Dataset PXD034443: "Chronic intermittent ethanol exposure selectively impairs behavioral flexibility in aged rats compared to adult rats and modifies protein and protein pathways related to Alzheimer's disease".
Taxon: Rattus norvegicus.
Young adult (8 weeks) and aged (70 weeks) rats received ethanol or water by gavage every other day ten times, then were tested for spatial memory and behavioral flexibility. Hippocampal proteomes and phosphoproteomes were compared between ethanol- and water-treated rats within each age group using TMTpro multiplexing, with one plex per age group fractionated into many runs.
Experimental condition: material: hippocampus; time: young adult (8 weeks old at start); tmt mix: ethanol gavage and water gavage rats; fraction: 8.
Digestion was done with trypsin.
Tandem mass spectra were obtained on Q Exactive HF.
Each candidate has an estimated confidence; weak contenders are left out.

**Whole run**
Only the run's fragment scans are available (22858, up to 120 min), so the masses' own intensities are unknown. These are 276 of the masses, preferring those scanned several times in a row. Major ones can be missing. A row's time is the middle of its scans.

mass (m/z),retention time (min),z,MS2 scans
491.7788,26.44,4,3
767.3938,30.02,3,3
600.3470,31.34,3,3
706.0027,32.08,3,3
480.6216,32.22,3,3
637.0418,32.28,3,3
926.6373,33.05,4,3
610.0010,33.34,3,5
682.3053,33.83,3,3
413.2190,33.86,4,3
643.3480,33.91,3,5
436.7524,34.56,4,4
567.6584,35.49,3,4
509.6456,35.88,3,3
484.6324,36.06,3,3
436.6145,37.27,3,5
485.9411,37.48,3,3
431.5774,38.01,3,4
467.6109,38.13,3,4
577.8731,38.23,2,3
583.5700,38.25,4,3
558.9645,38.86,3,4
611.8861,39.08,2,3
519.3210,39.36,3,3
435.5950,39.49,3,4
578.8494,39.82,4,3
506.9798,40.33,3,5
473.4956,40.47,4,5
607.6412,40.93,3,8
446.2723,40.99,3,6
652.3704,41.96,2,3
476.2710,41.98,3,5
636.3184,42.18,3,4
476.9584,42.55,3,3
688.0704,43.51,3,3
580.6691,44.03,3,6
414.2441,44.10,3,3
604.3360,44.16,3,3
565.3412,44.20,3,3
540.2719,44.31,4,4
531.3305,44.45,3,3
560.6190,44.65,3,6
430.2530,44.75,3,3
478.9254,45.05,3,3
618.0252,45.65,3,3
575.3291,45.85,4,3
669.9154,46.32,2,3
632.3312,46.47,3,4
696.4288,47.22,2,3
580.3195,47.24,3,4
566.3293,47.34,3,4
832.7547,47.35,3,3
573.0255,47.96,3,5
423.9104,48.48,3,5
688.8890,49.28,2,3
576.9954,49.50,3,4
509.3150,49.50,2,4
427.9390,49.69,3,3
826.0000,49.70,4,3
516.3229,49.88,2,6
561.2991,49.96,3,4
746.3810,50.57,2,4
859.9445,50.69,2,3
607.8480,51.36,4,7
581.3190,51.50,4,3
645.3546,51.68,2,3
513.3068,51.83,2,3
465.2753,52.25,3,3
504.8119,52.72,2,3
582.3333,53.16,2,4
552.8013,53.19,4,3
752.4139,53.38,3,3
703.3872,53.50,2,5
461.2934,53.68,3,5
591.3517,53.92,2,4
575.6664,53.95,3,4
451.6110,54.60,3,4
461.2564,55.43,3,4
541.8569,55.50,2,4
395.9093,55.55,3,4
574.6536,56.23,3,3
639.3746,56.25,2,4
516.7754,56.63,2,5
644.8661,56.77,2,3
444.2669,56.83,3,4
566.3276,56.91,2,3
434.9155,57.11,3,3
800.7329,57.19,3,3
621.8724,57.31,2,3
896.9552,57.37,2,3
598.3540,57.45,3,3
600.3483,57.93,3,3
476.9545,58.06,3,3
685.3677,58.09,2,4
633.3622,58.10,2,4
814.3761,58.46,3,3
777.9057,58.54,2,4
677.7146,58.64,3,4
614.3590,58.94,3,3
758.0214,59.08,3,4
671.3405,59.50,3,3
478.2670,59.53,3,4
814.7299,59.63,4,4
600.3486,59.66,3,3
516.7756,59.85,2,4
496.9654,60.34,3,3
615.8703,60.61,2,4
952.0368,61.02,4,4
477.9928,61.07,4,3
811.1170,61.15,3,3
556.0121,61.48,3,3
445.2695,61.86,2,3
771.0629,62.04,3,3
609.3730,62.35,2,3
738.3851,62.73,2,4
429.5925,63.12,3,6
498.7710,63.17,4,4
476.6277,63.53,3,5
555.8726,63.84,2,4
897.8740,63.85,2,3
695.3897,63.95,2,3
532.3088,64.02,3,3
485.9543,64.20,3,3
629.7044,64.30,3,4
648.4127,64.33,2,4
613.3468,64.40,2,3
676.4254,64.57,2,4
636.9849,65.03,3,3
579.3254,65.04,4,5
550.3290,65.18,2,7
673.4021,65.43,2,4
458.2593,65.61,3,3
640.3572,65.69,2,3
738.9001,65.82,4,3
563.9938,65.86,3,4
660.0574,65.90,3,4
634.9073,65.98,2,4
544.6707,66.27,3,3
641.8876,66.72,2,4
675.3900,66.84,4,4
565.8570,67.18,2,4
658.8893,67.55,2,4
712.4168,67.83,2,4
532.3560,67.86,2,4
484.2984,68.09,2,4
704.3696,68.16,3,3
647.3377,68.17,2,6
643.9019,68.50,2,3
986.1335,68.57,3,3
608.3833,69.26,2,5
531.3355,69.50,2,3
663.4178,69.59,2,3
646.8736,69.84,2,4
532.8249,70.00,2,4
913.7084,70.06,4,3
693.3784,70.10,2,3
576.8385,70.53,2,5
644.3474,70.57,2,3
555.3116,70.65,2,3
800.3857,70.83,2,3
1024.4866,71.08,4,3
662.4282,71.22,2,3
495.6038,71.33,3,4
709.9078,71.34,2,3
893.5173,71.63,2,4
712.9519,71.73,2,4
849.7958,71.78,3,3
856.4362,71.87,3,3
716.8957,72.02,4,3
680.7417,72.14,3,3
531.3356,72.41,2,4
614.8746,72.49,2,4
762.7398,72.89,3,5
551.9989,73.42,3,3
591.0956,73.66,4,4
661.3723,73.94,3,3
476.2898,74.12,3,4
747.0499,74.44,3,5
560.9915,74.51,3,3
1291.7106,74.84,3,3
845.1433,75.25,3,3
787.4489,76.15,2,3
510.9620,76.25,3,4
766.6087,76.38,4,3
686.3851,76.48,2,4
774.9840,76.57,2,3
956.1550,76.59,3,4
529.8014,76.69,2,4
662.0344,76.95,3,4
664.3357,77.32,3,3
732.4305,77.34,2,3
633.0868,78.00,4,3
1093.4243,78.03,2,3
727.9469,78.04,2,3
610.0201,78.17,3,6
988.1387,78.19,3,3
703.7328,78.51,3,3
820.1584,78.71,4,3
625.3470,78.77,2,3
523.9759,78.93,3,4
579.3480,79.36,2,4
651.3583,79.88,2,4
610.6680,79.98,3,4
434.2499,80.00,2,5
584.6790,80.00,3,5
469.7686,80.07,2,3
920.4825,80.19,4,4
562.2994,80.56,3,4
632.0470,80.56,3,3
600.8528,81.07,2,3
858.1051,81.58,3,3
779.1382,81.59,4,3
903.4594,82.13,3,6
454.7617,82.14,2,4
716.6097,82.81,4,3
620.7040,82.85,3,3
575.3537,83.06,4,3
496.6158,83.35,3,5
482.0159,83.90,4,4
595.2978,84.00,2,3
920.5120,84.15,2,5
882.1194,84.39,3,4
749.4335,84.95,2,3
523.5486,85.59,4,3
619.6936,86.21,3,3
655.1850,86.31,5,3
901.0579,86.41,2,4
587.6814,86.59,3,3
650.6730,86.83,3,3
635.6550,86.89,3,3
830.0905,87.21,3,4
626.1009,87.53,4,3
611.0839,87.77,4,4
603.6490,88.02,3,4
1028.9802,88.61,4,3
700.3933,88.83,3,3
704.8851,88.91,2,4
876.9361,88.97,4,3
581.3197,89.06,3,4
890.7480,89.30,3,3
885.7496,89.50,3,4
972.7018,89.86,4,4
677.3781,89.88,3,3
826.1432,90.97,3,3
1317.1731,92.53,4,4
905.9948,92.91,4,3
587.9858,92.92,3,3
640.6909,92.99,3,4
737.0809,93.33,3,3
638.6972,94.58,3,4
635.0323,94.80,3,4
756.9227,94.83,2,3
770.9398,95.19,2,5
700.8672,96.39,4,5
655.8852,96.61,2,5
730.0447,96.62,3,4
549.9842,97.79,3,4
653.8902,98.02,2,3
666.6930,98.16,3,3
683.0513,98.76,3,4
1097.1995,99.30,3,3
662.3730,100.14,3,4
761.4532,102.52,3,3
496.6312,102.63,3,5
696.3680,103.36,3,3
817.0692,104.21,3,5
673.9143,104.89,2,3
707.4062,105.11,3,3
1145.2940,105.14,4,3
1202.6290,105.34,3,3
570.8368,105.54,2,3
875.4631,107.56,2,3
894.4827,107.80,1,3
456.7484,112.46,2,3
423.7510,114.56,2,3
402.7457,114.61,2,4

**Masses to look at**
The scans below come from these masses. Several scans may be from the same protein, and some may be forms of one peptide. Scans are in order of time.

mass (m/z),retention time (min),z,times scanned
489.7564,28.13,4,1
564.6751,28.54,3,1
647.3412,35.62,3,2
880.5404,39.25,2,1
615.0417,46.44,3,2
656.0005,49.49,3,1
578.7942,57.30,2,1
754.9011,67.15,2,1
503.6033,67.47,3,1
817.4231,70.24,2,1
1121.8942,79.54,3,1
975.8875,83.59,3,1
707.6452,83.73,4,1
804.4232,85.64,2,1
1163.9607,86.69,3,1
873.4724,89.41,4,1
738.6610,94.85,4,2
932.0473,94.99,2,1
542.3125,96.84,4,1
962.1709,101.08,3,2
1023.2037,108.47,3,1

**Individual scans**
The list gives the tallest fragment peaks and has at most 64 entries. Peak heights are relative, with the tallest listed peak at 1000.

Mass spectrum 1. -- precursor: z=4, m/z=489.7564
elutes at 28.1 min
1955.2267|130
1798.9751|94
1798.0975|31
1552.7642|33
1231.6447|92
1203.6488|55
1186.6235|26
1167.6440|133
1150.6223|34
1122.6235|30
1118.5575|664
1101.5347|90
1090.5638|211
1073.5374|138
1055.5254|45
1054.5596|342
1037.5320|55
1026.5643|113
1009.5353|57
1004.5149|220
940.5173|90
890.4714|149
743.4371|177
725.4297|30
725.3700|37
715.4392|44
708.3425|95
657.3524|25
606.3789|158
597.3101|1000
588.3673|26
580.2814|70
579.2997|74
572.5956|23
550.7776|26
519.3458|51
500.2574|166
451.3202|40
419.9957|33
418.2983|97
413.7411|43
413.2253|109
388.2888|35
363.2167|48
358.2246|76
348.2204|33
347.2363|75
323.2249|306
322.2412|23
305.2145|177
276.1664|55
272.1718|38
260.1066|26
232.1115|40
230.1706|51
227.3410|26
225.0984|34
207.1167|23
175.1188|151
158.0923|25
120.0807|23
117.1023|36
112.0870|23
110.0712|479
Assignment: [TMTpro]-LTSHM[Oxidation]NNLQPSHTR
Reliability: high, 99%
Also possible: none
Assignments: 110.0712 Imm-H | 112.0870 Imm-R-NH3 | 158.0923 y1-NH3 | 175.1188 y1 | 207.1167 y3^2 | 225.0984 internal SH | 276.1664 y2 | 305.2145 tag ion | 363.2167 b4-H2O^2 | 413.2253 y3 | 418.2983 b1 | 500.2574 y4 | 519.3458 b2 | 550.7776 b7-H2O^2 | 579.2997 y5-H2O | 580.2814 y5-NH3 | 588.3673 b3-H2O | 597.3101 y5 | 606.3789 b3 | 708.3425 y6-NH3 | 715.4392 a4 | 725.3700 y6 | 725.4297 b4-H2O | 743.4371 b4 | 890.4714 b5 | 940.5173 b6-CH4SO | 1004.5149 b6 | 1054.5596 b7-CH4SO | 1090.5638 a7 | 1101.5347 b7-NH3 | 1118.5575 b7 | 1167.6440 b8-CH4SO | 1203.6488 a8 | 1231.6447 b8

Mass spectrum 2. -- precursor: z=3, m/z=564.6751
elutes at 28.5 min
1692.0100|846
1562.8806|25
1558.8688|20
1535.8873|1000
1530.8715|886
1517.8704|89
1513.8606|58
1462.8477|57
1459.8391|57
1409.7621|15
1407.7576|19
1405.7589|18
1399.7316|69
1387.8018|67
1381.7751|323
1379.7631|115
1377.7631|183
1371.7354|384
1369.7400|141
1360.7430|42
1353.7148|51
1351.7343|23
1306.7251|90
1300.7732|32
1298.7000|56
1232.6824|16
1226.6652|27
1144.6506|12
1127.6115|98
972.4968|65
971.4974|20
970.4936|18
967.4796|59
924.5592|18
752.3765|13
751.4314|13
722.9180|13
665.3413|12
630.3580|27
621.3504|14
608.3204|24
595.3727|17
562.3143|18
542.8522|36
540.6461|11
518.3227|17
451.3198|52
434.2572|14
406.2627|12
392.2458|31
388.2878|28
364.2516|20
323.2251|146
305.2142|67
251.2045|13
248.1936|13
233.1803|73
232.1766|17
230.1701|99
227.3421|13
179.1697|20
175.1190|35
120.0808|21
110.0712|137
Assignment: [TMTpro]-SSEGSGK[TMTpro]K[TMTpro]
Reliability: fairly high, 90%
Also possible: none
Assignments: 305.2142 tag ion | 364.2516 a1 | 392.2458 b1 | 451.3198 y1 | 542.8522 y5^2 | 608.3204 b3 | 621.3504 b7^2 | 665.3413 b4 | 752.3765 b5 | 1300.7732 y7 | 1692.0100 prec

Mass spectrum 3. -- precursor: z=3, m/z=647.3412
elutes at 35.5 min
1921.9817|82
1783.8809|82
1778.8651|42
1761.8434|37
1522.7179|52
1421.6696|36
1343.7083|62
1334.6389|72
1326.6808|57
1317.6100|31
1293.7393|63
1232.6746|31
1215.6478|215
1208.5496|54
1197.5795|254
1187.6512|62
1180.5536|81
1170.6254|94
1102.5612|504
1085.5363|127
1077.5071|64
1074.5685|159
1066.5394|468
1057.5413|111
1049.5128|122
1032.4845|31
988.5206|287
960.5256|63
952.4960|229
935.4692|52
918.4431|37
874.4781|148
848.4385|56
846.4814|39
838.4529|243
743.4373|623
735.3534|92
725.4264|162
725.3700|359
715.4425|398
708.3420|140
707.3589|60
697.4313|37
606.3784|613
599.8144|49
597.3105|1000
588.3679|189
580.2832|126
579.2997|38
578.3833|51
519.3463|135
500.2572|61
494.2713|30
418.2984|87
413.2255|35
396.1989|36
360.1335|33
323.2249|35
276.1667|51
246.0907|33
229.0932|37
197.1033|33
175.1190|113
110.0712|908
Relative to scan 1, this peptide measures about 15.99 Da lighter. Recurring here: scan 1's b3, b4, y1, y2, y3, y4, y5 and y6. Shifted by that mass: scan 1's b5 to 874.4781, b6 to 988.5206, b7 to 1102.5612, b8 to 1215.6478.
Assignment: [TMTpro]-LTSHMNNLQPSHTR
Reliability: high, 99%
Also possible: none
Assignments: 110.0712 Imm-H | 175.1190 y1 | 229.0932 internal NN | 246.0907 internal MN | 276.1667 y2 | 360.1335 internal MNN | 396.1989 y3-NH3 | 413.2255 y3 | 418.2984 b1 | 500.2572 y4 | 519.3463 b2 | 578.3833 a3 | 579.2997 y5-H2O | 580.2832 y5-NH3 | 588.3679 b3-H2O | 597.3105 y5 | 599.8144 b8-NH3^2 | 606.3784 b3 | 707.3589 y6-H2O | 708.3420 y6-NH3 | 715.4425 a4 | 725.3700 y6 | 725.4264 b4-H2O | 743.4373 b4 | 838.4529 y7 | 846.4814 a5 | 874.4781 b5 | 935.4692 y8-NH3 | 952.4960 y8 | 960.5256 a6 | 988.5206 b6 | 1049.5128 y9-NH3 | 1066.5394 y9 | 1074.5685 a7 | 1085.5363 b7-NH3 | 1102.5612 b7 | 1180.5536 y10-NH3 | 1187.6512 a8 | 1197.5795 y10 | 1215.6478 b8 | 1317.6100 y11-NH3 | 1326.6808 b9-NH3 | 1334.6389 y11 | 1343.7083 b9 | 1421.6696 y12 | 1522.7179 y13

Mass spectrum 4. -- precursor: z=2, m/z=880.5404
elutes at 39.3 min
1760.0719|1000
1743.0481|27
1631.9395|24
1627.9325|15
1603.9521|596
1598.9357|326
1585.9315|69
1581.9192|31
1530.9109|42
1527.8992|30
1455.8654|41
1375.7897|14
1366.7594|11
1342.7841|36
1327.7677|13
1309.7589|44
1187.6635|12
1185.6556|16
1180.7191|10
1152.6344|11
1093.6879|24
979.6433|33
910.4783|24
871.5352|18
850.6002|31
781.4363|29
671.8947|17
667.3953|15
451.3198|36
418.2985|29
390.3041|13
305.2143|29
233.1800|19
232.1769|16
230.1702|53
Assignment: [TMTpro]-IK[TMTpro]ENSEK[TMTpro]
Reliability: fairly high, 85%
Also possible: [TMTpro]-LK[TMTpro]ENSEK[TMTpro] (very low, 5%)
I/L variants: identical fragment masses.
Assignments under the best match: 305.2143 tag ion | 390.3041 a1 | 418.2985 b1 | 451.3198 y1 | 667.3953 y3 | 671.8947 y6^2 | 781.4363 y4 | 850.6002 b2 | 871.5352 prec-H2O^2 | 910.4783 y5 | 979.6433 b3 | 1093.6879 b4 | 1180.7191 b5 | 1309.7589 b6 | 1342.7841 y6 | 1760.0719 prec

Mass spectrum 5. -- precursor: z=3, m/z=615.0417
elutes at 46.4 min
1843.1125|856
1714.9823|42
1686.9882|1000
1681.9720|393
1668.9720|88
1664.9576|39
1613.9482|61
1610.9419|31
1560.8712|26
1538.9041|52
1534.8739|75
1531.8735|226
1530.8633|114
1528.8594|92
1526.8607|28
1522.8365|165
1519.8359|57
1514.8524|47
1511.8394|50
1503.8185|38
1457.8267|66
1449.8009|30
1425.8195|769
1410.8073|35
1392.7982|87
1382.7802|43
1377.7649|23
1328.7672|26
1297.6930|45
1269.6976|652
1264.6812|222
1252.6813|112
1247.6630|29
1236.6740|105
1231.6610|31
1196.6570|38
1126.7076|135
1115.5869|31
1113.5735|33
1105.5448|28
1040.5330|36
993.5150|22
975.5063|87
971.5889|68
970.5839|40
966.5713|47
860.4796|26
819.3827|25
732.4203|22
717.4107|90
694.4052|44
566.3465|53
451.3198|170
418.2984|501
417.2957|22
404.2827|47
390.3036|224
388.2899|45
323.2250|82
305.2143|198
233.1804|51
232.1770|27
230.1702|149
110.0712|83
Assignment: [TMTpro]-IPSDK[TMTpro]QDK[TMTpro]
Reliability: high, 99%
Also possible: none
Assignments: 305.2143 tag ion | 390.3036 a1 | 418.2984 b1 | 451.3198 y1 | 566.3465 y2 | 694.4052 y3 | 717.4107 b4 | 732.4203 internal PSDK[TMTpro] | 860.4796 internal PSDK[TMTpro]Q | 975.5063 internal PSDK[TMTpro]QD | 1126.7076 y4 | 1328.7672 y6 | 1392.7982 b7 | 1425.8195 y7 | 1843.1125 prec

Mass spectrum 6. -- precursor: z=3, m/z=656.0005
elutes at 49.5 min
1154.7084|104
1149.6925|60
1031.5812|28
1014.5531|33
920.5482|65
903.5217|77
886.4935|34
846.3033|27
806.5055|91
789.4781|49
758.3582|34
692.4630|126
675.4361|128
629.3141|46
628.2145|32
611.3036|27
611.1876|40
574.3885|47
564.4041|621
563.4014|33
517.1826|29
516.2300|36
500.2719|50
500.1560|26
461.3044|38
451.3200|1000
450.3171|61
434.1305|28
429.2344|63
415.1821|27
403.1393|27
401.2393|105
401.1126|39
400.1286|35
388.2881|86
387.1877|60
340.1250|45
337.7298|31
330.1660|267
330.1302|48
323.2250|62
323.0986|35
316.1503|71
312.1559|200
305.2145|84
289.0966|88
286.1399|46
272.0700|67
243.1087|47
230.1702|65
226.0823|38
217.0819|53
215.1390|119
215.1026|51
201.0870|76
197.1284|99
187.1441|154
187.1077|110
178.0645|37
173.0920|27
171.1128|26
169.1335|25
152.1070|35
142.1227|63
Assignment: LTDVAEEC[Carbamidomethyl]QNNQLK[TMTpro]
Reliability: high, 99%
Also possible: none
Assignments: 171.1128 internal VA | 173.0920 internal AE-CO | 187.1077 internal DV-CO | 187.1441 a2 | 197.1284 b2-H2O | 201.0870 internal AE | 215.1026 internal DV | 215.1390 b2 | 217.0819 internal TD | 243.1087 internal QN | 286.1399 internal DVA | 289.0966 internal C[Carbamidomethyl]Q | 305.2145 tag ion | 312.1559 b3-H2O | 316.1503 internal TDV | 330.1302 internal AEE | 330.1660 b3 | 387.1877 internal TDVA | 401.2393 a4 | 403.1393 internal C[Carbamidomethyl]QN | 415.1821 internal DVAE | 429.2344 b4 | 451.3200 y1 | 500.2719 b5 | 517.1826 internal C[Carbamidomethyl]QNN | 564.4041 y2 | 611.3036 b6-H2O | 629.3141 b6 | 675.4361 y3-NH3 | 692.4630 y3 | 758.3582 b7 | 789.4781 y4-NH3 | 806.5055 y4 | 903.5217 y5-NH3 | 920.5482 y5 | 1031.5812 y6-NH3

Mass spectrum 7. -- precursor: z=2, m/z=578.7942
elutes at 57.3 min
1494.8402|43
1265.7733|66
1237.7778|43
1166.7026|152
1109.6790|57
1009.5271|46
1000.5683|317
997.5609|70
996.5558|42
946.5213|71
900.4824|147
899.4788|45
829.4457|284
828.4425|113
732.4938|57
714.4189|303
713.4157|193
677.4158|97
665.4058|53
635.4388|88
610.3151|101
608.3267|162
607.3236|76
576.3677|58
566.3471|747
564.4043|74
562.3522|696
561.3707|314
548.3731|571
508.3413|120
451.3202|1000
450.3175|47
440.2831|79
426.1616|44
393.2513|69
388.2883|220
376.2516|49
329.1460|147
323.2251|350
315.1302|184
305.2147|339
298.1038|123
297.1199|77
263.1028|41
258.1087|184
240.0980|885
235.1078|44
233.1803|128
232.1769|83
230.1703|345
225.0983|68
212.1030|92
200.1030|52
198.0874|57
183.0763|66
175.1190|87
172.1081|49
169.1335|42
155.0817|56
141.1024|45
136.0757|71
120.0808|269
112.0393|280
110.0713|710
Assignment: [Acetyl]-SQADFDK[TMTpro]
Reliability: high, 99%
Also possible: none
Assignments: 120.0808 Imm-F | 240.0980 b2-H2O | 258.1087 b2 | 305.2147 tag ion | 315.1302 internal QAD | 329.1460 b3 | 426.1616 b4-H2O | 451.3202 y1 | 566.3471 y2 | 713.4157 y3 | 828.4425 y4 | 899.4788 y5 | 1009.5271 y6-H2O

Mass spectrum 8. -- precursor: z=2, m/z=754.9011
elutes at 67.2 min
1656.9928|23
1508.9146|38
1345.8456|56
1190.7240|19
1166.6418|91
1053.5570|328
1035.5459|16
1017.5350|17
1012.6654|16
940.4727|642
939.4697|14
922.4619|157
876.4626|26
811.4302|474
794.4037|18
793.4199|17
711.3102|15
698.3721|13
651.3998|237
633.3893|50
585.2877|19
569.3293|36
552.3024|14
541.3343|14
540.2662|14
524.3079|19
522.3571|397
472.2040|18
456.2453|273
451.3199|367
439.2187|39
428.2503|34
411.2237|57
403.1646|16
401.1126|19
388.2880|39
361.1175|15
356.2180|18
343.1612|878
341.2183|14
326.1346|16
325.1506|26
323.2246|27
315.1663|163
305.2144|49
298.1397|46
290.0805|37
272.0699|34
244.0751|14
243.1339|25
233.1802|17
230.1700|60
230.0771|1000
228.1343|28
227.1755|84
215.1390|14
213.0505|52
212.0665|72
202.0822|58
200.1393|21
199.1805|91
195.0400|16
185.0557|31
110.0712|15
Assignment: DNILIEC[Carbamidomethyl]EAK[TMTpro]
Reliability: high, 99%
Also possible: none
Assignments: 199.1805 internal IL-CO | 200.1393 internal NI-CO | 202.0822 a2 | 212.0665 b2-H2O | 213.0505 b2-NH3 | 215.1390 internal IE-CO | 227.1755 internal IL | 228.1343 internal NI | 230.0771 b2 | 243.1339 internal IE | 272.0699 internal EC[Carbamidomethyl]-H2O | 290.0805 internal EC[Carbamidomethyl] | 305.2144 tag ion | 315.1663 a3 | 325.1506 b3-H2O | 326.1346 b3-NH3 | 341.2183 internal NIL | 343.1612 b3 | 356.2180 internal LIE | 361.1175 internal C[Carbamidomethyl]EA | 403.1646 internal IEC[Carbamidomethyl] | 428.2503 a4 | 439.2187 b4-NH3 | 451.3199 y1 | 456.2453 b4 | 522.3571 y2 | 541.3343 a5 | 552.3024 b5-NH3 | 569.3293 b5 | 633.3893 y3-H2O | 651.3998 y3 | 698.3721 b6 | 793.4199 y4-H2O | 794.4037 y4-NH3 | 811.4302 y4 | 922.4619 y5-H2O | 940.4727 y5 | 1035.5459 y6-H2O | 1053.5570 y6 | 1166.6418 y7

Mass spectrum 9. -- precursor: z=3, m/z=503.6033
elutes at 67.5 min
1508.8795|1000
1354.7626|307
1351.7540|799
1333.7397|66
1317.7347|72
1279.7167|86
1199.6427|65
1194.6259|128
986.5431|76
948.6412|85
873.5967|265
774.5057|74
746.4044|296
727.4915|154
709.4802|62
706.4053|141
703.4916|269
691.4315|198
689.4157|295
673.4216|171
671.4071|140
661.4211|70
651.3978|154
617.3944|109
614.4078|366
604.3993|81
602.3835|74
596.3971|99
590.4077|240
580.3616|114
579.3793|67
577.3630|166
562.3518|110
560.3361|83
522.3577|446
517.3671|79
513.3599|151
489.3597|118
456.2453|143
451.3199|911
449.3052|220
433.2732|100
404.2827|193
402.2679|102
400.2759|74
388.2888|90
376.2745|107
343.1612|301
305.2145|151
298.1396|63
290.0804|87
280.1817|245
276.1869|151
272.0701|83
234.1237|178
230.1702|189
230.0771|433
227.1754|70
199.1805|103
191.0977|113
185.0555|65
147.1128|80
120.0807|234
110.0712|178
The same neutral mass as scan 8, in a different charge state and at about the same time. Shared peaks include that scan's b2, b3, b4, y1, y2 and y3.
Assignment: DNILIEC[Carbamidomethyl]EAK[TMTpro]
Reliability: high, 99%
Also possible: none
Assignments: 230.0771 b2 | 305.2145 tag ion | 343.1612 b3 | 451.3199 y1 | 456.2453 b4 | 522.3577 y2 | 651.3978 y3 | 1279.7167 y8

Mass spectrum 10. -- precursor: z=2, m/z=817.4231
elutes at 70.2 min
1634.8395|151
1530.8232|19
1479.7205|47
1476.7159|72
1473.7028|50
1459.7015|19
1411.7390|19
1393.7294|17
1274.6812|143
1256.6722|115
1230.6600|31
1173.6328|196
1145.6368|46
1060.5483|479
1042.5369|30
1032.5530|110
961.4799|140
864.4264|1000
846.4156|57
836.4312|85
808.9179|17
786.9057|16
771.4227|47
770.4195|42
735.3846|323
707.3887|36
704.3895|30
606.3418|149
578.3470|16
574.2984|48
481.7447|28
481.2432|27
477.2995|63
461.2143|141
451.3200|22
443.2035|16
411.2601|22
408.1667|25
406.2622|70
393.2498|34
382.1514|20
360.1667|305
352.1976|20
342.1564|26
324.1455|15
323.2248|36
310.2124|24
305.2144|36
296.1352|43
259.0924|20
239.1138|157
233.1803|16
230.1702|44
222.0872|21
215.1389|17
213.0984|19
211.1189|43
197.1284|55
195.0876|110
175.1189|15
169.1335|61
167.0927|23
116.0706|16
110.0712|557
Assignment: [TMTpro]-TAEEEPVITHGF
Reliability: high, 99%
Also possible: none
Assignments: 110.0712 Imm-H | 167.0927 internal HG-CO | 169.1335 internal PV-CO | 195.0876 internal HG | 197.1284 internal PV | 211.1189 internal TH-CO | 215.1389 internal IT | 239.1138 internal TH | 259.0924 internal EE | 296.1352 internal THG | 305.2144 tag ion | 310.2124 internal PVI | 342.1564 y3-H2O | 352.1976 internal ITH | 360.1667 y3 | 406.2622 b1 | 411.2601 internal PVIT | 443.2035 y4-H2O | 461.2143 y4 | 477.2995 b2 | 574.2984 y5 | 578.3470 a3 | 606.3418 b3 | 707.3887 a4 | 735.3846 b4 | 770.4195 y7 | 808.9179 prec-NH3^2 | 836.4312 a5 | 846.4156 b5-H2O | 864.4264 b5 | 961.4799 b6 | 1032.5530 a7 | 1042.5369 b7-H2O | 1060.5483 b7 | 1145.6368 a8 | 1173.6328 b8 | 1256.6722 b9-H2O | 1274.6812 b9 | 1393.7294 b10-H2O | 1411.7390 b10

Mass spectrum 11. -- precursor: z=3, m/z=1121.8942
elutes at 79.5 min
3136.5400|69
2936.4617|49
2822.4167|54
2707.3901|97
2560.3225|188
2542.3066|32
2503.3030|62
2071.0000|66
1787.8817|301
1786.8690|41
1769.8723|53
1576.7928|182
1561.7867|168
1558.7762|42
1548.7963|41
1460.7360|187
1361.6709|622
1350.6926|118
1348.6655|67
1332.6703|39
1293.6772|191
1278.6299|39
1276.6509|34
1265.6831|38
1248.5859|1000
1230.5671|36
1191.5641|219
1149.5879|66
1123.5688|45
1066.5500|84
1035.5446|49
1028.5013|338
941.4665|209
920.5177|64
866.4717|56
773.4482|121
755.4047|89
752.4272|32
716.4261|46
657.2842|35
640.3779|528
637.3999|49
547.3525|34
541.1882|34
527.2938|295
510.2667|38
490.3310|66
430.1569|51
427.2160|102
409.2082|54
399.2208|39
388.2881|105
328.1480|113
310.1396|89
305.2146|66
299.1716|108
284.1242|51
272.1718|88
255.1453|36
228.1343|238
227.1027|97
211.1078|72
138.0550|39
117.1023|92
Assignment: VQAENDFGK[TMTpro]GPEPETVIGYSGEDLPSAPR
Reliability: high, 99%
Also possible: none
Assignments: 211.1078 b2-NH3 | 227.1027 internal PE | 228.1343 b2 | 255.1453 y2-NH3 | 272.1718 y2 | 284.1242 internal GPE | 299.1716 b3 | 305.2146 tag ion | 310.1396 internal PET-H2O | 328.1480 internal PET | 427.2160 internal PETV | 430.1569 internal AEND | 490.3310 internal GK[TMTpro] | 510.2667 y5-NH3 | 527.2938 y5 | 547.3525 internal GK[TMTpro]G | 637.3999 internal FGK[TMTpro] | 640.3779 y6 | 657.2842 b6 | 716.4261 internal K[TMTpro]GPE | 752.4272 internal DFGK[TMTpro] | 755.4047 y7 | 941.4665 y9 | 1028.5013 y10 | 1191.5641 y11 | 1230.5671 y12-H2O | 1248.5859 y12 | 1265.6831 a9 | 1276.6509 b9-NH3 | 1293.6772 b9 | 1350.6926 b10 | 1361.6709 y13 | 1460.7360 y14 | 1548.7963 a12 | 1558.7762 b12-H2O | 1561.7867 y15 | 1576.7928 b12 | 1769.8723 y17-H2O | 1787.8817 y17 | 2071.0000 y20 | 2503.3030 y21 | 2542.3066 y22-H2O | 2560.3225 y22 | 2707.3901 y23 | 2822.4167 y24 | 2936.4617 y25 | 3136.5400 y27

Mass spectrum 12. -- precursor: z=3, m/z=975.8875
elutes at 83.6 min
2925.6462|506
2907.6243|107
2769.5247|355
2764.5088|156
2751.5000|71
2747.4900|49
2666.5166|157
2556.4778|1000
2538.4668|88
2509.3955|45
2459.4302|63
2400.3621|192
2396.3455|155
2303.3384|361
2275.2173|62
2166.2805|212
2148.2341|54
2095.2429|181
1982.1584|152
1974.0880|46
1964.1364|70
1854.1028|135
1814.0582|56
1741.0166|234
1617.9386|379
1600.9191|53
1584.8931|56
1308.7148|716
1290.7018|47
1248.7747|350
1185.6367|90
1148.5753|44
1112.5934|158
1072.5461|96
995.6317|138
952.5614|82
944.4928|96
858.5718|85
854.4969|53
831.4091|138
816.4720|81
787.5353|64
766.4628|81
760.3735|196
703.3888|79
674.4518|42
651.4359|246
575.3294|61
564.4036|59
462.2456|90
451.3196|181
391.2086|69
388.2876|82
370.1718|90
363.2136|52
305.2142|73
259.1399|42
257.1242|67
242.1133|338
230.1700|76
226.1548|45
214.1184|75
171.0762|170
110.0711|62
Assignment: [Acetyl]-AGAQPGVHALQLK[TMTpro]PVC[Carbamidomethyl]VSDSLK[TMTpro]
Reliability: high, 99%
Also possible: none
Assignments: 110.0711 Imm-H | 171.0762 b2 | 214.1184 a3 | 242.1133 b3 | 257.1242 internal GAQ | 305.2142 tag ion | 370.1718 b4 | 391.2086 internal PGVH | 451.3196 y1 | 462.2456 internal PGVHA | 564.4036 y2 | 575.3294 internal PGVHAL | 651.4359 y3 | 674.4518 internal QLK[TMTpro] | 760.3735 b8 | 766.4628 y4 | 787.5353 internal LQLK[TMTpro] | 831.4091 b9 | 944.4928 b10 | 952.5614 y6 | 1072.5461 b11 | 1112.5934 y7 | 1185.6367 b12 | 1290.7018 y9-H2O | 1308.7148 y9 | 1600.9191 b13-NH3 | 1617.9386 b13 | 1741.0166 y10 | 1814.0582 b15 | 1854.1028 y11 | 1964.1364 y12-H2O | 1974.0880 b16 | 1982.1584 y12 | 2095.2429 y13 | 2166.2805 y14 | 2275.2173 b19 | 2303.3384 y15 | 2459.4302 y17 | 2538.4668 y18-H2O | 2556.4778 y18 | 2666.5166 y19-H2O | 2925.6462 prec

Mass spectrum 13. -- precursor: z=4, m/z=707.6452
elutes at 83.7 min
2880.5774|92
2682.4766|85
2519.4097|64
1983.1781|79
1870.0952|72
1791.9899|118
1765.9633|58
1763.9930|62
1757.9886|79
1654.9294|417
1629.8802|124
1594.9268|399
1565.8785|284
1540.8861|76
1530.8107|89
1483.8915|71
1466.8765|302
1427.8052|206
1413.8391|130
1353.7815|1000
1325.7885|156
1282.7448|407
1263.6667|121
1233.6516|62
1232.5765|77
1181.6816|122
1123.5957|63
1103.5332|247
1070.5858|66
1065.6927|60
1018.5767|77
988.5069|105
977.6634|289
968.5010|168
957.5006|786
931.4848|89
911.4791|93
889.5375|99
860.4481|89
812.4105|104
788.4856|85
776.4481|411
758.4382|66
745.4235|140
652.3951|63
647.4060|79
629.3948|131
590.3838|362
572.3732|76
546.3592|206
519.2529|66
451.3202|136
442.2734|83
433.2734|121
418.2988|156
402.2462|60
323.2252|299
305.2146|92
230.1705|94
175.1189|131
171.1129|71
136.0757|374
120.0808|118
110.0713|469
Assignment: [TMTpro]-K[TMTpro]VAASC[Carbamidomethyl]GAIQYIPTELDQVR
Reliability: high, 99%
Also possible: none
Assignments: 136.0757 Imm-Y | 175.1189 y1 | 305.2146 tag ion | 402.2462 y3 | 860.4481 y7 | 957.5006 y8 | 1065.6927 b5 | 1070.5858 y9 | 1233.6516 y10 | 1282.7448 b7 | 1325.7885 a8 | 1353.7815 b8 | 1466.8765 b9 | 1594.9268 b10 | 1757.9886 b11

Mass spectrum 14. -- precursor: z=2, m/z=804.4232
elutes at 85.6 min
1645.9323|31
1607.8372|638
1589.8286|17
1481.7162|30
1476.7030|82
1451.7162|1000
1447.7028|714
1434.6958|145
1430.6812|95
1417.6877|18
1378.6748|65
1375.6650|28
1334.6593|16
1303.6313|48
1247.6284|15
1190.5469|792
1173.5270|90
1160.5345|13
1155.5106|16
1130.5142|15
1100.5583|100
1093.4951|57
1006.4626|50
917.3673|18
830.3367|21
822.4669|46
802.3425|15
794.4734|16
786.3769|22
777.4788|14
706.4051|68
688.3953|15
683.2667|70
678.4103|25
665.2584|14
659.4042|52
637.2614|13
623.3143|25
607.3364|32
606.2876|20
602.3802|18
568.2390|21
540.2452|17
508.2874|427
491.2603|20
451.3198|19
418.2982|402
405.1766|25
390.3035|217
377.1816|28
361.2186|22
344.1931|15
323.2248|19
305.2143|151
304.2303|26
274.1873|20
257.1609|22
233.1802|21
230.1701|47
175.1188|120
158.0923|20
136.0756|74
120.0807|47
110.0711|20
Assignment: [TMTpro]-LPSGYYDFSVR
Reliability: high, 99%
Also possible: none
Assignments: 120.0807 Imm-F | 136.0756 Imm-Y | 158.0923 y1-NH3 | 175.1188 y1 | 257.1609 y2-NH3 | 274.1873 y2 | 305.2143 tag ion | 344.1931 y3-NH3 | 361.2186 y3 | 390.3035 a1 | 405.1766 internal PSGY | 418.2982 b1 | 491.2603 y4-NH3 | 508.2874 y4 | 568.2390 internal PSGYY | 602.3802 b3 | 606.2876 y5-NH3 | 623.3143 y5 | 659.4042 b4 | 683.2667 internal PSGYYD | 786.3769 y6 | 794.4734 a5 | 822.4669 b5 | 1006.4626 y8 | 1093.4951 y9 | 1100.5583 b7 | 1173.5270 y10-NH3 | 1190.5469 y10 | 1247.6284 b8 | 1334.6593 b9 | 1607.8372 prec

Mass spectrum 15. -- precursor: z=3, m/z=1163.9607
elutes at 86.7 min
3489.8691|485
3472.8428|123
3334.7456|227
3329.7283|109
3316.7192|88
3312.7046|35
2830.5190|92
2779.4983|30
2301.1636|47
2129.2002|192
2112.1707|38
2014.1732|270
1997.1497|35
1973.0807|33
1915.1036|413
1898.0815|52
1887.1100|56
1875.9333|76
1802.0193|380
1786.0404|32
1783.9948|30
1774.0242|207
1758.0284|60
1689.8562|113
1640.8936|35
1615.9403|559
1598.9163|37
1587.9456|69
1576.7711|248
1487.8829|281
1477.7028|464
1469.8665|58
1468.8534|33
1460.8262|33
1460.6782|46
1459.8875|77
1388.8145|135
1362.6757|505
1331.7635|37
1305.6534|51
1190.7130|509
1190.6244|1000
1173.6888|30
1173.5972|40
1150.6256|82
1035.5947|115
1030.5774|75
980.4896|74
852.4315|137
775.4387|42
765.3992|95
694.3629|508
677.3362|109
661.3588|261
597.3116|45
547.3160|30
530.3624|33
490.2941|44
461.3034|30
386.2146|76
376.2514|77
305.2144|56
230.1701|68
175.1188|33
Assignment: [TMTpro]-ANGNPK[TMTpro]PTVQWLVNGDPLQSAPPNPNR
Reliability: high, 99%
Also possible: none
Assignments: 175.1188 y1 | 305.2144 tag ion | 376.2514 b1 | 386.2146 y3 | 490.2941 b2 | 530.3624 internal PK[TMTpro] | 547.3160 b3 | 597.3116 y5 | 661.3588 b4 | 677.3362 y6-NH3 | 694.3629 y6 | 765.3992 y7 | 852.4315 y8 | 980.4896 y9 | 1150.6256 b16^2 | 1173.5972 y11-NH3 | 1173.6888 b6-NH3 | 1190.6244 y11 | 1190.7130 b6 | 1305.6534 y12 | 1362.6757 y13 | 1388.8145 b8 | 1459.8875 a9 | 1469.8665 b9-H2O | 1487.8829 b9 | 1587.9456 a10 | 1598.9163 b10-NH3 | 1615.9403 b10 | 1774.0242 a11 | 1783.9948 b11-H2O | 1802.0193 b11 | 1887.1100 a12 | 1898.0815 b12-NH3 | 1915.1036 b12 | 1997.1497 b13-NH3 | 2014.1732 b13 | 2779.4983 b21-NH3 | 3489.8691 prec

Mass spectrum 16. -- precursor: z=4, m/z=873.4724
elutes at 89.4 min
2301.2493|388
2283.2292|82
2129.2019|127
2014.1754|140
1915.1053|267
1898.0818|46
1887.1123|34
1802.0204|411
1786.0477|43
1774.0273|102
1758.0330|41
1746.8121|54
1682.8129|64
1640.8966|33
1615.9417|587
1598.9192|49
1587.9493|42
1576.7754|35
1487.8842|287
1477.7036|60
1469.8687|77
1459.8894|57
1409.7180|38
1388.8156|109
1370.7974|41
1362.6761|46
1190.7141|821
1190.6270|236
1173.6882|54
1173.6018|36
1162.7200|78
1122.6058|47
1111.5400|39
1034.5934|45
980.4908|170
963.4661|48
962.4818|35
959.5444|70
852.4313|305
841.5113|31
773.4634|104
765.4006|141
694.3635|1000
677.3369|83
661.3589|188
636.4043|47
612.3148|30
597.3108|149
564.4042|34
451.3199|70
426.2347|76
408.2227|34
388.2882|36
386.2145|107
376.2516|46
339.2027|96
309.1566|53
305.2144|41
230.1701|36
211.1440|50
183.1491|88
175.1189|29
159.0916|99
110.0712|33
Relative to scan 15, the neutral mass is about 1.00 Da heavier. Shared peaks include scan 15's y3, y5, y6, y7, y8, y9, y11 and y13.
Assignment: [TMTpro]-ANGNPK[TMTpro]PTVQWLVN[Deamidated]GDPLQSAPPNPNR
Reliability: high, 99%
Also possible: none
Assignments: 159.0916 Imm-W | 175.1189 y1 | 183.1491 internal PL-CO | 211.1440 internal PL | 305.2144 tag ion | 309.1566 internal PPN | 339.2027 internal PLQ | 376.2516 b1 | 386.2145 y3 | 426.2347 internal PTVQ | 597.3108 y5 | 612.3148 internal PTVQW | 661.3589 b4 | 677.3369 y6-NH3 | 694.3635 y6 | 765.4006 y7 | 852.4313 y8 | 962.4818 y9-H2O | 963.4661 y9-NH3 | 980.4908 y9 | 1162.7200 a6 | 1173.6018 y11-NH3 | 1173.6882 b6-NH3 | 1190.6270 y11 | 1190.7141 b6 | 1362.6761 y13 | 1370.7974 b8-H2O | 1388.8156 b8 | 1459.8894 a9 | 1469.8687 b9-H2O | 1477.7036 y14 | 1487.8842 b9 | 1576.7754 y15 | 1587.9493 a10 | 1598.9192 b10-NH3 | 1615.9417 b10 | 1774.0273 a11 | 1802.0204 b11 | 1887.1123 a12 | 1898.0818 b12-NH3 | 1915.1053 b12 | 2014.1754 b13 | 2129.2019 b14 | 2283.2292 b16-H2O | 2301.2493 b16

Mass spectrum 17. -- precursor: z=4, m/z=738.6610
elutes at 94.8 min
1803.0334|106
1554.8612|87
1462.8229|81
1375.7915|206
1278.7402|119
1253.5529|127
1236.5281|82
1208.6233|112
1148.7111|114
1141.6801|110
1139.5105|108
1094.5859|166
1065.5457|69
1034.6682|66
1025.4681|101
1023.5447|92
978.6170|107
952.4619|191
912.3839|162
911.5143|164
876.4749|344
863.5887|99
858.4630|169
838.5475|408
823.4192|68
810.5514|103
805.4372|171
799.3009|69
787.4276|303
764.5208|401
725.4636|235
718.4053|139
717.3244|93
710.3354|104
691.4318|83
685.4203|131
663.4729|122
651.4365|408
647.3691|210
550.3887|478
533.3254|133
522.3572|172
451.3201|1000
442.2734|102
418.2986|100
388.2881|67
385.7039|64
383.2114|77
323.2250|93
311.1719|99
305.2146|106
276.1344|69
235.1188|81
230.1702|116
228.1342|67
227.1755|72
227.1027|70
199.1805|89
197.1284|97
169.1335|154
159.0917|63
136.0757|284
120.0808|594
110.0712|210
Assignment: [TMTpro]-HILGIPVNYQDVASIDPEYAK[TMTpro] as its M+1 isotope
Reliability: high, 99%
Also possible: none
Assignments: 110.0712 Imm-H | 136.0757 Imm-Y | 305.2146 tag ion | 311.1719 internal PVN | 442.2734 b1 | 451.3201 y1 | 522.3572 y2 | 685.4203 y3 | 717.3244 internal PVNYQD | 725.4636 b4 | 810.5514 a5 | 838.5475 b5 | 911.5143 y5 | 1034.6682 b7 | 1148.7111 b8 | 1554.8612 b11

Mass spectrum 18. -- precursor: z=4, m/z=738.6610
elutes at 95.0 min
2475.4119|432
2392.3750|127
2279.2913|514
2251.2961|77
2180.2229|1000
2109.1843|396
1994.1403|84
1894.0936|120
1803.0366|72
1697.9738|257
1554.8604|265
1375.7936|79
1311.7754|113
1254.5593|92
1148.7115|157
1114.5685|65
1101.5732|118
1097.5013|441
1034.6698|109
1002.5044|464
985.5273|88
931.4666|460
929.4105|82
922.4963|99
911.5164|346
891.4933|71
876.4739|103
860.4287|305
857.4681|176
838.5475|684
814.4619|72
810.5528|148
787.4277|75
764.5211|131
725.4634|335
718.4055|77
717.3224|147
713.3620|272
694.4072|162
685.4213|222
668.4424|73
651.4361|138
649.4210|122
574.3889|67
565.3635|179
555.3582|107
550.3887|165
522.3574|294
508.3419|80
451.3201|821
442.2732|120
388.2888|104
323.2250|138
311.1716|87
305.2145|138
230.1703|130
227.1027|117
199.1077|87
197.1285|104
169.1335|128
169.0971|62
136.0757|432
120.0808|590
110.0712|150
Assignment: [TMTpro]-HILGIPVNYQDVASIDPEYAK[TMTpro] as its M+1 isotope
Reliability: high, 99%
Also possible: none
Assignments: 110.0712 Imm-H | 136.0757 Imm-Y | 305.2145 tag ion | 311.1716 internal PVN | 442.2732 b1 | 451.3201 y1 | 522.3574 y2 | 555.3582 b2 | 668.4424 b3 | 685.4213 y3 | 717.3224 internal PVNYQD | 725.4634 b4 | 810.5528 a5 | 814.4619 y4 | 838.5475 b5 | 911.5164 y5 | 1034.6698 b7 | 1148.7115 b8 | 1311.7754 b9 | 1554.8604 b11

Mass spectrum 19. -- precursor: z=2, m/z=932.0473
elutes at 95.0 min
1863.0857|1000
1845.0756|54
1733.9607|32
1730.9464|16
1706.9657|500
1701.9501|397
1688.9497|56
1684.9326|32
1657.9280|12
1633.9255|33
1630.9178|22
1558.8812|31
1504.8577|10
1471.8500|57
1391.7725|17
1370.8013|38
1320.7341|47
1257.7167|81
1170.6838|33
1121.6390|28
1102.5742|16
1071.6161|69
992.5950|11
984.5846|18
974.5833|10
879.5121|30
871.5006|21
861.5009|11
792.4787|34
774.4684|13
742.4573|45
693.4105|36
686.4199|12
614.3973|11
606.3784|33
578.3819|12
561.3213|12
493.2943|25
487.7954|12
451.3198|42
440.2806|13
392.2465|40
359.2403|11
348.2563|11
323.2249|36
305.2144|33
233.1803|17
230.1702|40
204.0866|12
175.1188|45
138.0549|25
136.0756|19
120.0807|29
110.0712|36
Assignment: [TMTpro]-STLSVSLEQAAILAR
Reliability: high, 99%
Also possible: none
Assignments: 175.1188 y1 | 305.2144 tag ion | 359.2403 y3 | 392.2465 b1 | 493.2943 b2 | 578.3819 a3 | 606.3784 b3 | 614.3973 y6 | 693.4105 b4 | 742.4573 y7 | 774.4684 b5-H2O | 792.4787 b5 | 861.5009 b6-H2O | 871.5006 y8 | 879.5121 b6 | 974.5833 b7-H2O | 984.5846 y9 | 992.5950 b7 | 1071.6161 y10 | 1121.6390 b8 | 1170.6838 y11 | 1257.7167 y12 | 1320.7341 b10 | 1370.8013 y13 | 1391.7725 b11 | 1471.8500 y14 | 1504.8577 b12 | 1863.0857 prec

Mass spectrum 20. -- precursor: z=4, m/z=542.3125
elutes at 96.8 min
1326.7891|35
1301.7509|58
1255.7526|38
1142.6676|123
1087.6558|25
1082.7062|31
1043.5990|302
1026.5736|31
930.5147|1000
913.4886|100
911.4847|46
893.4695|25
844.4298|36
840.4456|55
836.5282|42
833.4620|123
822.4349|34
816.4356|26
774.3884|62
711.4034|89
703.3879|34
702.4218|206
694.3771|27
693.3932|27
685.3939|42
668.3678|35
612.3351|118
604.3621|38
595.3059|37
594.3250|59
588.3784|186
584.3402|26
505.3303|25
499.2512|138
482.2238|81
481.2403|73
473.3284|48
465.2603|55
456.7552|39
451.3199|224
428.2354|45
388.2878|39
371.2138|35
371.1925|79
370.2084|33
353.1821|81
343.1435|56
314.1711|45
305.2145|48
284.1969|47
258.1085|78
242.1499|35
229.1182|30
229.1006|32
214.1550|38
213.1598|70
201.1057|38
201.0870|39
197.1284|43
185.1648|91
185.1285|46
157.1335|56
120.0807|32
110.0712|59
Assignment: QIQELVEAIVLPMNHK[TMTpro]
Reliability: high, 99%
Also possible: none
Assignments: 110.0712 Imm-H | 157.1335 internal AI-CO | 185.1285 internal AI | 185.1648 internal LV-CO | 201.0870 internal EA | 201.1057 internal PM-CO | 213.1598 internal LV | 214.1550 a2 | 229.1006 internal PM | 229.1182 internal VE | 242.1499 b2 | 258.1085 internal QE | 284.1969 internal AIV | 305.2145 tag ion | 314.1711 internal EAI | 343.1435 internal PMN | 353.1821 b3-NH3 | 370.2084 b3 | 371.1925 internal IQE | 451.3199 y1 | 481.2403 b4-H2O | 482.2238 b4-NH3 | 499.2512 b4 | 584.3402 a5 | 588.3784 y2 | 594.3250 b5-H2O | 595.3059 b5-NH3 | 612.3351 b5 | 685.3939 y3-NH3 | 693.3932 b6-H2O | 694.3771 b6-NH3 | 702.4218 y3 | 711.4034 b6 | 816.4356 y4-NH3 | 822.4349 b7-H2O | 833.4620 y4 | 840.4456 b7 | 893.4695 b8-H2O | 911.4847 b8 | 913.4886 y5-NH3 | 930.5147 y5 | 1026.5736 y6-NH3 | 1043.5990 y6 | 1142.6676 y7 | 1255.7526 y8 | 1326.7891 y9

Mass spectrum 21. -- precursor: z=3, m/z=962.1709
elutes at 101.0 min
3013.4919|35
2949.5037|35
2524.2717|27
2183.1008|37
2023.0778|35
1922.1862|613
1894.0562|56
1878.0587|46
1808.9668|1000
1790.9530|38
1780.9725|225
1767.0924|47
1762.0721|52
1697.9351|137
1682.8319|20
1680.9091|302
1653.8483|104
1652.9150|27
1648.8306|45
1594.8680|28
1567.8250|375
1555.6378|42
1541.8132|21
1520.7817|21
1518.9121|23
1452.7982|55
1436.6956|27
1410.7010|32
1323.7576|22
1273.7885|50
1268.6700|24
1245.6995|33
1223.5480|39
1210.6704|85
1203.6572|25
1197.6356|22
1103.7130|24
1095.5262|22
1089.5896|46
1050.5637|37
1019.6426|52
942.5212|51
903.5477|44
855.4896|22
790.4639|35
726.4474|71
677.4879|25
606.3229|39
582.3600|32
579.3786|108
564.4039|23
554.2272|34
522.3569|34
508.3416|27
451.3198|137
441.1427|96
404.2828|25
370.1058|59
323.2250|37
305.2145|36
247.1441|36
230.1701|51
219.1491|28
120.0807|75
Assignment: VFLNNLC[Carbamidomethyl]PRPEIDNIFSEFGAK[TMTpro]
Reliability: fairly high, 90%
Also possible: none
Assignments: 120.0807 Imm-F | 219.1491 a2 | 247.1441 b2 | 305.2145 tag ion | 451.3198 y1 | 522.3569 y2 | 579.3786 y3 | 606.3229 b10^2 | 726.4474 y4 | 855.4896 y5 | 942.5212 y6 | 1089.5896 y7 | 1682.8319 b14

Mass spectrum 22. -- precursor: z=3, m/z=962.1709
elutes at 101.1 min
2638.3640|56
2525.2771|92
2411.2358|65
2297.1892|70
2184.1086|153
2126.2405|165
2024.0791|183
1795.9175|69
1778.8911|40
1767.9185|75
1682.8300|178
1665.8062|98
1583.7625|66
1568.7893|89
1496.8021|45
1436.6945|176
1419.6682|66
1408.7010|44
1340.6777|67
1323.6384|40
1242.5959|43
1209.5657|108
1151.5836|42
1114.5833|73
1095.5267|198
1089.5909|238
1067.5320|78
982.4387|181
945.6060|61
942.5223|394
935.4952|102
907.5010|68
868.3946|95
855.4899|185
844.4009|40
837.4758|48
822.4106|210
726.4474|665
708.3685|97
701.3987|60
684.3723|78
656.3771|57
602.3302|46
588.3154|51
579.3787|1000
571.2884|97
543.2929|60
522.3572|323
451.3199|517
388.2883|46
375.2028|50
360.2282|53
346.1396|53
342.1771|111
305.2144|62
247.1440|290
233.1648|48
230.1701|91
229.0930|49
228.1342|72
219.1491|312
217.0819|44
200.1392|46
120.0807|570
Same precursor as scan 21 and at about the same time. Shared peaks include that scan's b14, y1, y2, y3, y4, y5, y6 and y7.
Assignment: VFLNNLC[Carbamidomethyl]PRPEIDNIFSEFGAK[TMTpro]
Reliability: high, 99%
Also possible: none
Assignments: 120.0807 Imm-F | 200.1392 internal LN-CO | 217.0819 internal SE | 219.1491 a2 | 228.1342 internal LN | 229.0930 internal NN | 247.1440 b2 | 305.2144 tag ion | 342.1771 internal LNN | 360.2282 b3 | 375.2028 internal FLN | 451.3199 y1 | 522.3572 y2 | 571.2884 b5-NH3 | 579.3787 y3 | 588.3154 b5 | 684.3723 b6-NH3 | 701.3987 b6 | 708.3685 internal PRPEID | 726.4474 y4 | 837.4758 y5-H2O | 844.4009 b7-NH3 | 855.4899 y5 | 942.5223 y6 | 1089.5909 y7 | 1114.5833 b9 | 1340.6777 b11 | 1568.7893 b13 | 1665.8062 b14-NH3 | 1682.8300 b14 | 1767.9185 a15 | 1778.8911 b15-NH3 | 1795.9175 b15 | 2024.0791 y15 | 2184.1086 y16 | 2297.1892 y17 | 2411.2358 y18 | 2525.2771 y19 | 2638.3640 y20

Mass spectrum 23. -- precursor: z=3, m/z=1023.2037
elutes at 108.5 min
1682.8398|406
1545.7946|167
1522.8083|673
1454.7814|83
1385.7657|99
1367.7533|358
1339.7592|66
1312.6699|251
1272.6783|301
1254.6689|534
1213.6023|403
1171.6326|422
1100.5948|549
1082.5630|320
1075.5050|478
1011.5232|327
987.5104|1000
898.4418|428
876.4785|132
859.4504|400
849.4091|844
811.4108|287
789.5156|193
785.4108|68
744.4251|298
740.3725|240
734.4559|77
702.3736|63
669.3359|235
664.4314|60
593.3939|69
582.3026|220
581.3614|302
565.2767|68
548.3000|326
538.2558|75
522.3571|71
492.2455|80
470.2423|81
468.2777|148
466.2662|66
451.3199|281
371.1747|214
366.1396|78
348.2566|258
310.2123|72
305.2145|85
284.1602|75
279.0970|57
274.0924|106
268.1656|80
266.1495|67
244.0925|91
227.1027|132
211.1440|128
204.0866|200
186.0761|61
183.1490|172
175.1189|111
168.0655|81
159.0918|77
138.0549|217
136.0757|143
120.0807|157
Assignment: [TMTpro]-YLYDQLATIC[Carbamidomethyl]PIVMALSAASPFYR
Reliability: high, 99%
Also possible: none
Assignments: 120.0807 Imm-F | 136.0757 Imm-Y | 175.1189 y1 | 183.1490 internal PI-CO | 211.1440 internal PI | 244.0925 internal DQ | 279.0970 internal YD | 305.2145 tag ion | 310.2123 internal PIV | 371.1747 internal IC[Carbamidomethyl]P | 468.2777 b1 | 470.2423 internal C[Carbamidomethyl]PIV | 565.2767 y4-NH3 | 581.3614 b2 | 582.3026 y4 | 669.3359 y5 | 740.3725 y6 | 744.4251 b3 | 811.4108 y7 | 859.4504 b4 | 898.4418 y8 | 987.5104 b5 | 1011.5232 y9 | 1082.5630 y10 | 1100.5948 b6 | 1171.6326 b7 | 1213.6023 y11 | 1254.6689 b8-H2O | 1272.6783 b8 | 1312.6699 y12 | 1367.7533 b9-H2O | 1385.7657 b9 | 1522.8083 y14 | 1545.7946 b10 | 1682.8398 y15

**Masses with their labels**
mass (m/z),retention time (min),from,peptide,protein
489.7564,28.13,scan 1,[TMTpro]-LTSHM[Oxidation]NNLQPSHTR,Mt-nd4
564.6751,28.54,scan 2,[TMTpro]-SSEGSGK[TMTpro]K[TMTpro],Plcb1
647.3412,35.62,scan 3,[TMTpro]-LTSHMNNLQPSHTR,Mt-nd4
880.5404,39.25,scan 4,[TMTpro]-IK[TMTpro]ENSEK[TMTpro],Psmc3
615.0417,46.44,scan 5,[TMTpro]-IPSDK[TMTpro]QDK[TMTpro],Prex1
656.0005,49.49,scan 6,LTDVAEEC[Carbamidomethyl]QNNQLK[TMTpro],Plcb1
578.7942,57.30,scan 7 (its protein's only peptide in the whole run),[Acetyl]-SQADFDK[TMTpro],Dbi (rests on one peptide)
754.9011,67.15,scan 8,DNILIEC[Carbamidomethyl]EAK[TMTpro],Nfasc
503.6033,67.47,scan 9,DNILIEC[Carbamidomethyl]EAK[TMTpro],Nfasc
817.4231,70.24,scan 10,[TMTpro]-TAEEEPVITHGF,Plcb1
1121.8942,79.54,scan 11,VQAENDFGK[TMTpro]GPEPETVIGYSGEDLPSAPR,Nfasc
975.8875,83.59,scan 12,[Acetyl]-AGAQPGVHALQLK[TMTpro]PVC[Carbamidomethyl]VSDSLK[TMTpro],Plcb1
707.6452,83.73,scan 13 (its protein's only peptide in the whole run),[TMTpro]-K[TMTpro]VAASC[Carbamidomethyl]GAIQYIPTELDQVR,Eif3m (rests on one peptide)
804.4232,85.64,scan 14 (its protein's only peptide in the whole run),[TMTpro]-LPSGYYDFSVR,Rpn2 (rests on one peptide)
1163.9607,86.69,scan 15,[TMTpro]-ANGNPK[TMTpro]PTVQWLVNGDPLQSAPPNPNR,Nfasc
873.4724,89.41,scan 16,[TMTpro]-ANGNPK[TMTpro]PTVQWLVN[Deamidated]GDPLQSAPPNPNR,Nfasc
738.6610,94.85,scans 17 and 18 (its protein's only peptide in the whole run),[TMTpro]-HILGIPVNYQDVASIDPEYAK[TMTpro] as its M+1 isotope,Hace1 (rests on one peptide)
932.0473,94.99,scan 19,[TMTpro]-STLSVSLEQAAILAR,Prex1
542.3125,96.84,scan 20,QIQELVEAIVLPMNHK[TMTpro],Psmc3
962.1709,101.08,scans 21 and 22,VFLNNLC[Carbamidomethyl]PRPEIDNIFSEFGAK[TMTpro],Plcb1
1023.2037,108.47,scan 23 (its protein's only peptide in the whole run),[TMTpro]-YLYDQLATIC[Carbamidomethyl]PIVMALSAASPFYR,Gclc (rests on one peptide)

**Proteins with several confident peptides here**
- Scans 2, 6, 10, 12, 21 and 22: 5 peptides of 1-phosphatidylinositol 4,5-bisphosphate phosphodiesterase beta-1 (Plcb1, P10687). These scans cover residues 2-23, 214-235, 369-380, 473-480 and 1042-1055 of its 1216 residues.
- Scans 4 and 20: 2 peptides of 26S proteasome regulatory subunit 6A (Psmc3, Q63569). These scans cover residues 73-79 and 194-209 of its 439 residues.
- Scans 5 and 19: 2 peptides of Phosphatidylinositol 3,4,5-trisphosphate-dependent Rac exchanger 1 protein (Prex1, A0A8I6GLR6). These scans cover residues 1197-1204 and 1577-1591 of its 1646 residues.
- Scans 8, 9, 11, 15 and 16: 3 peptides of Neurofascin (Nfasc, P97685). These scans cover residues 57-66, 360-386 and 801-829 of its 1240 residues.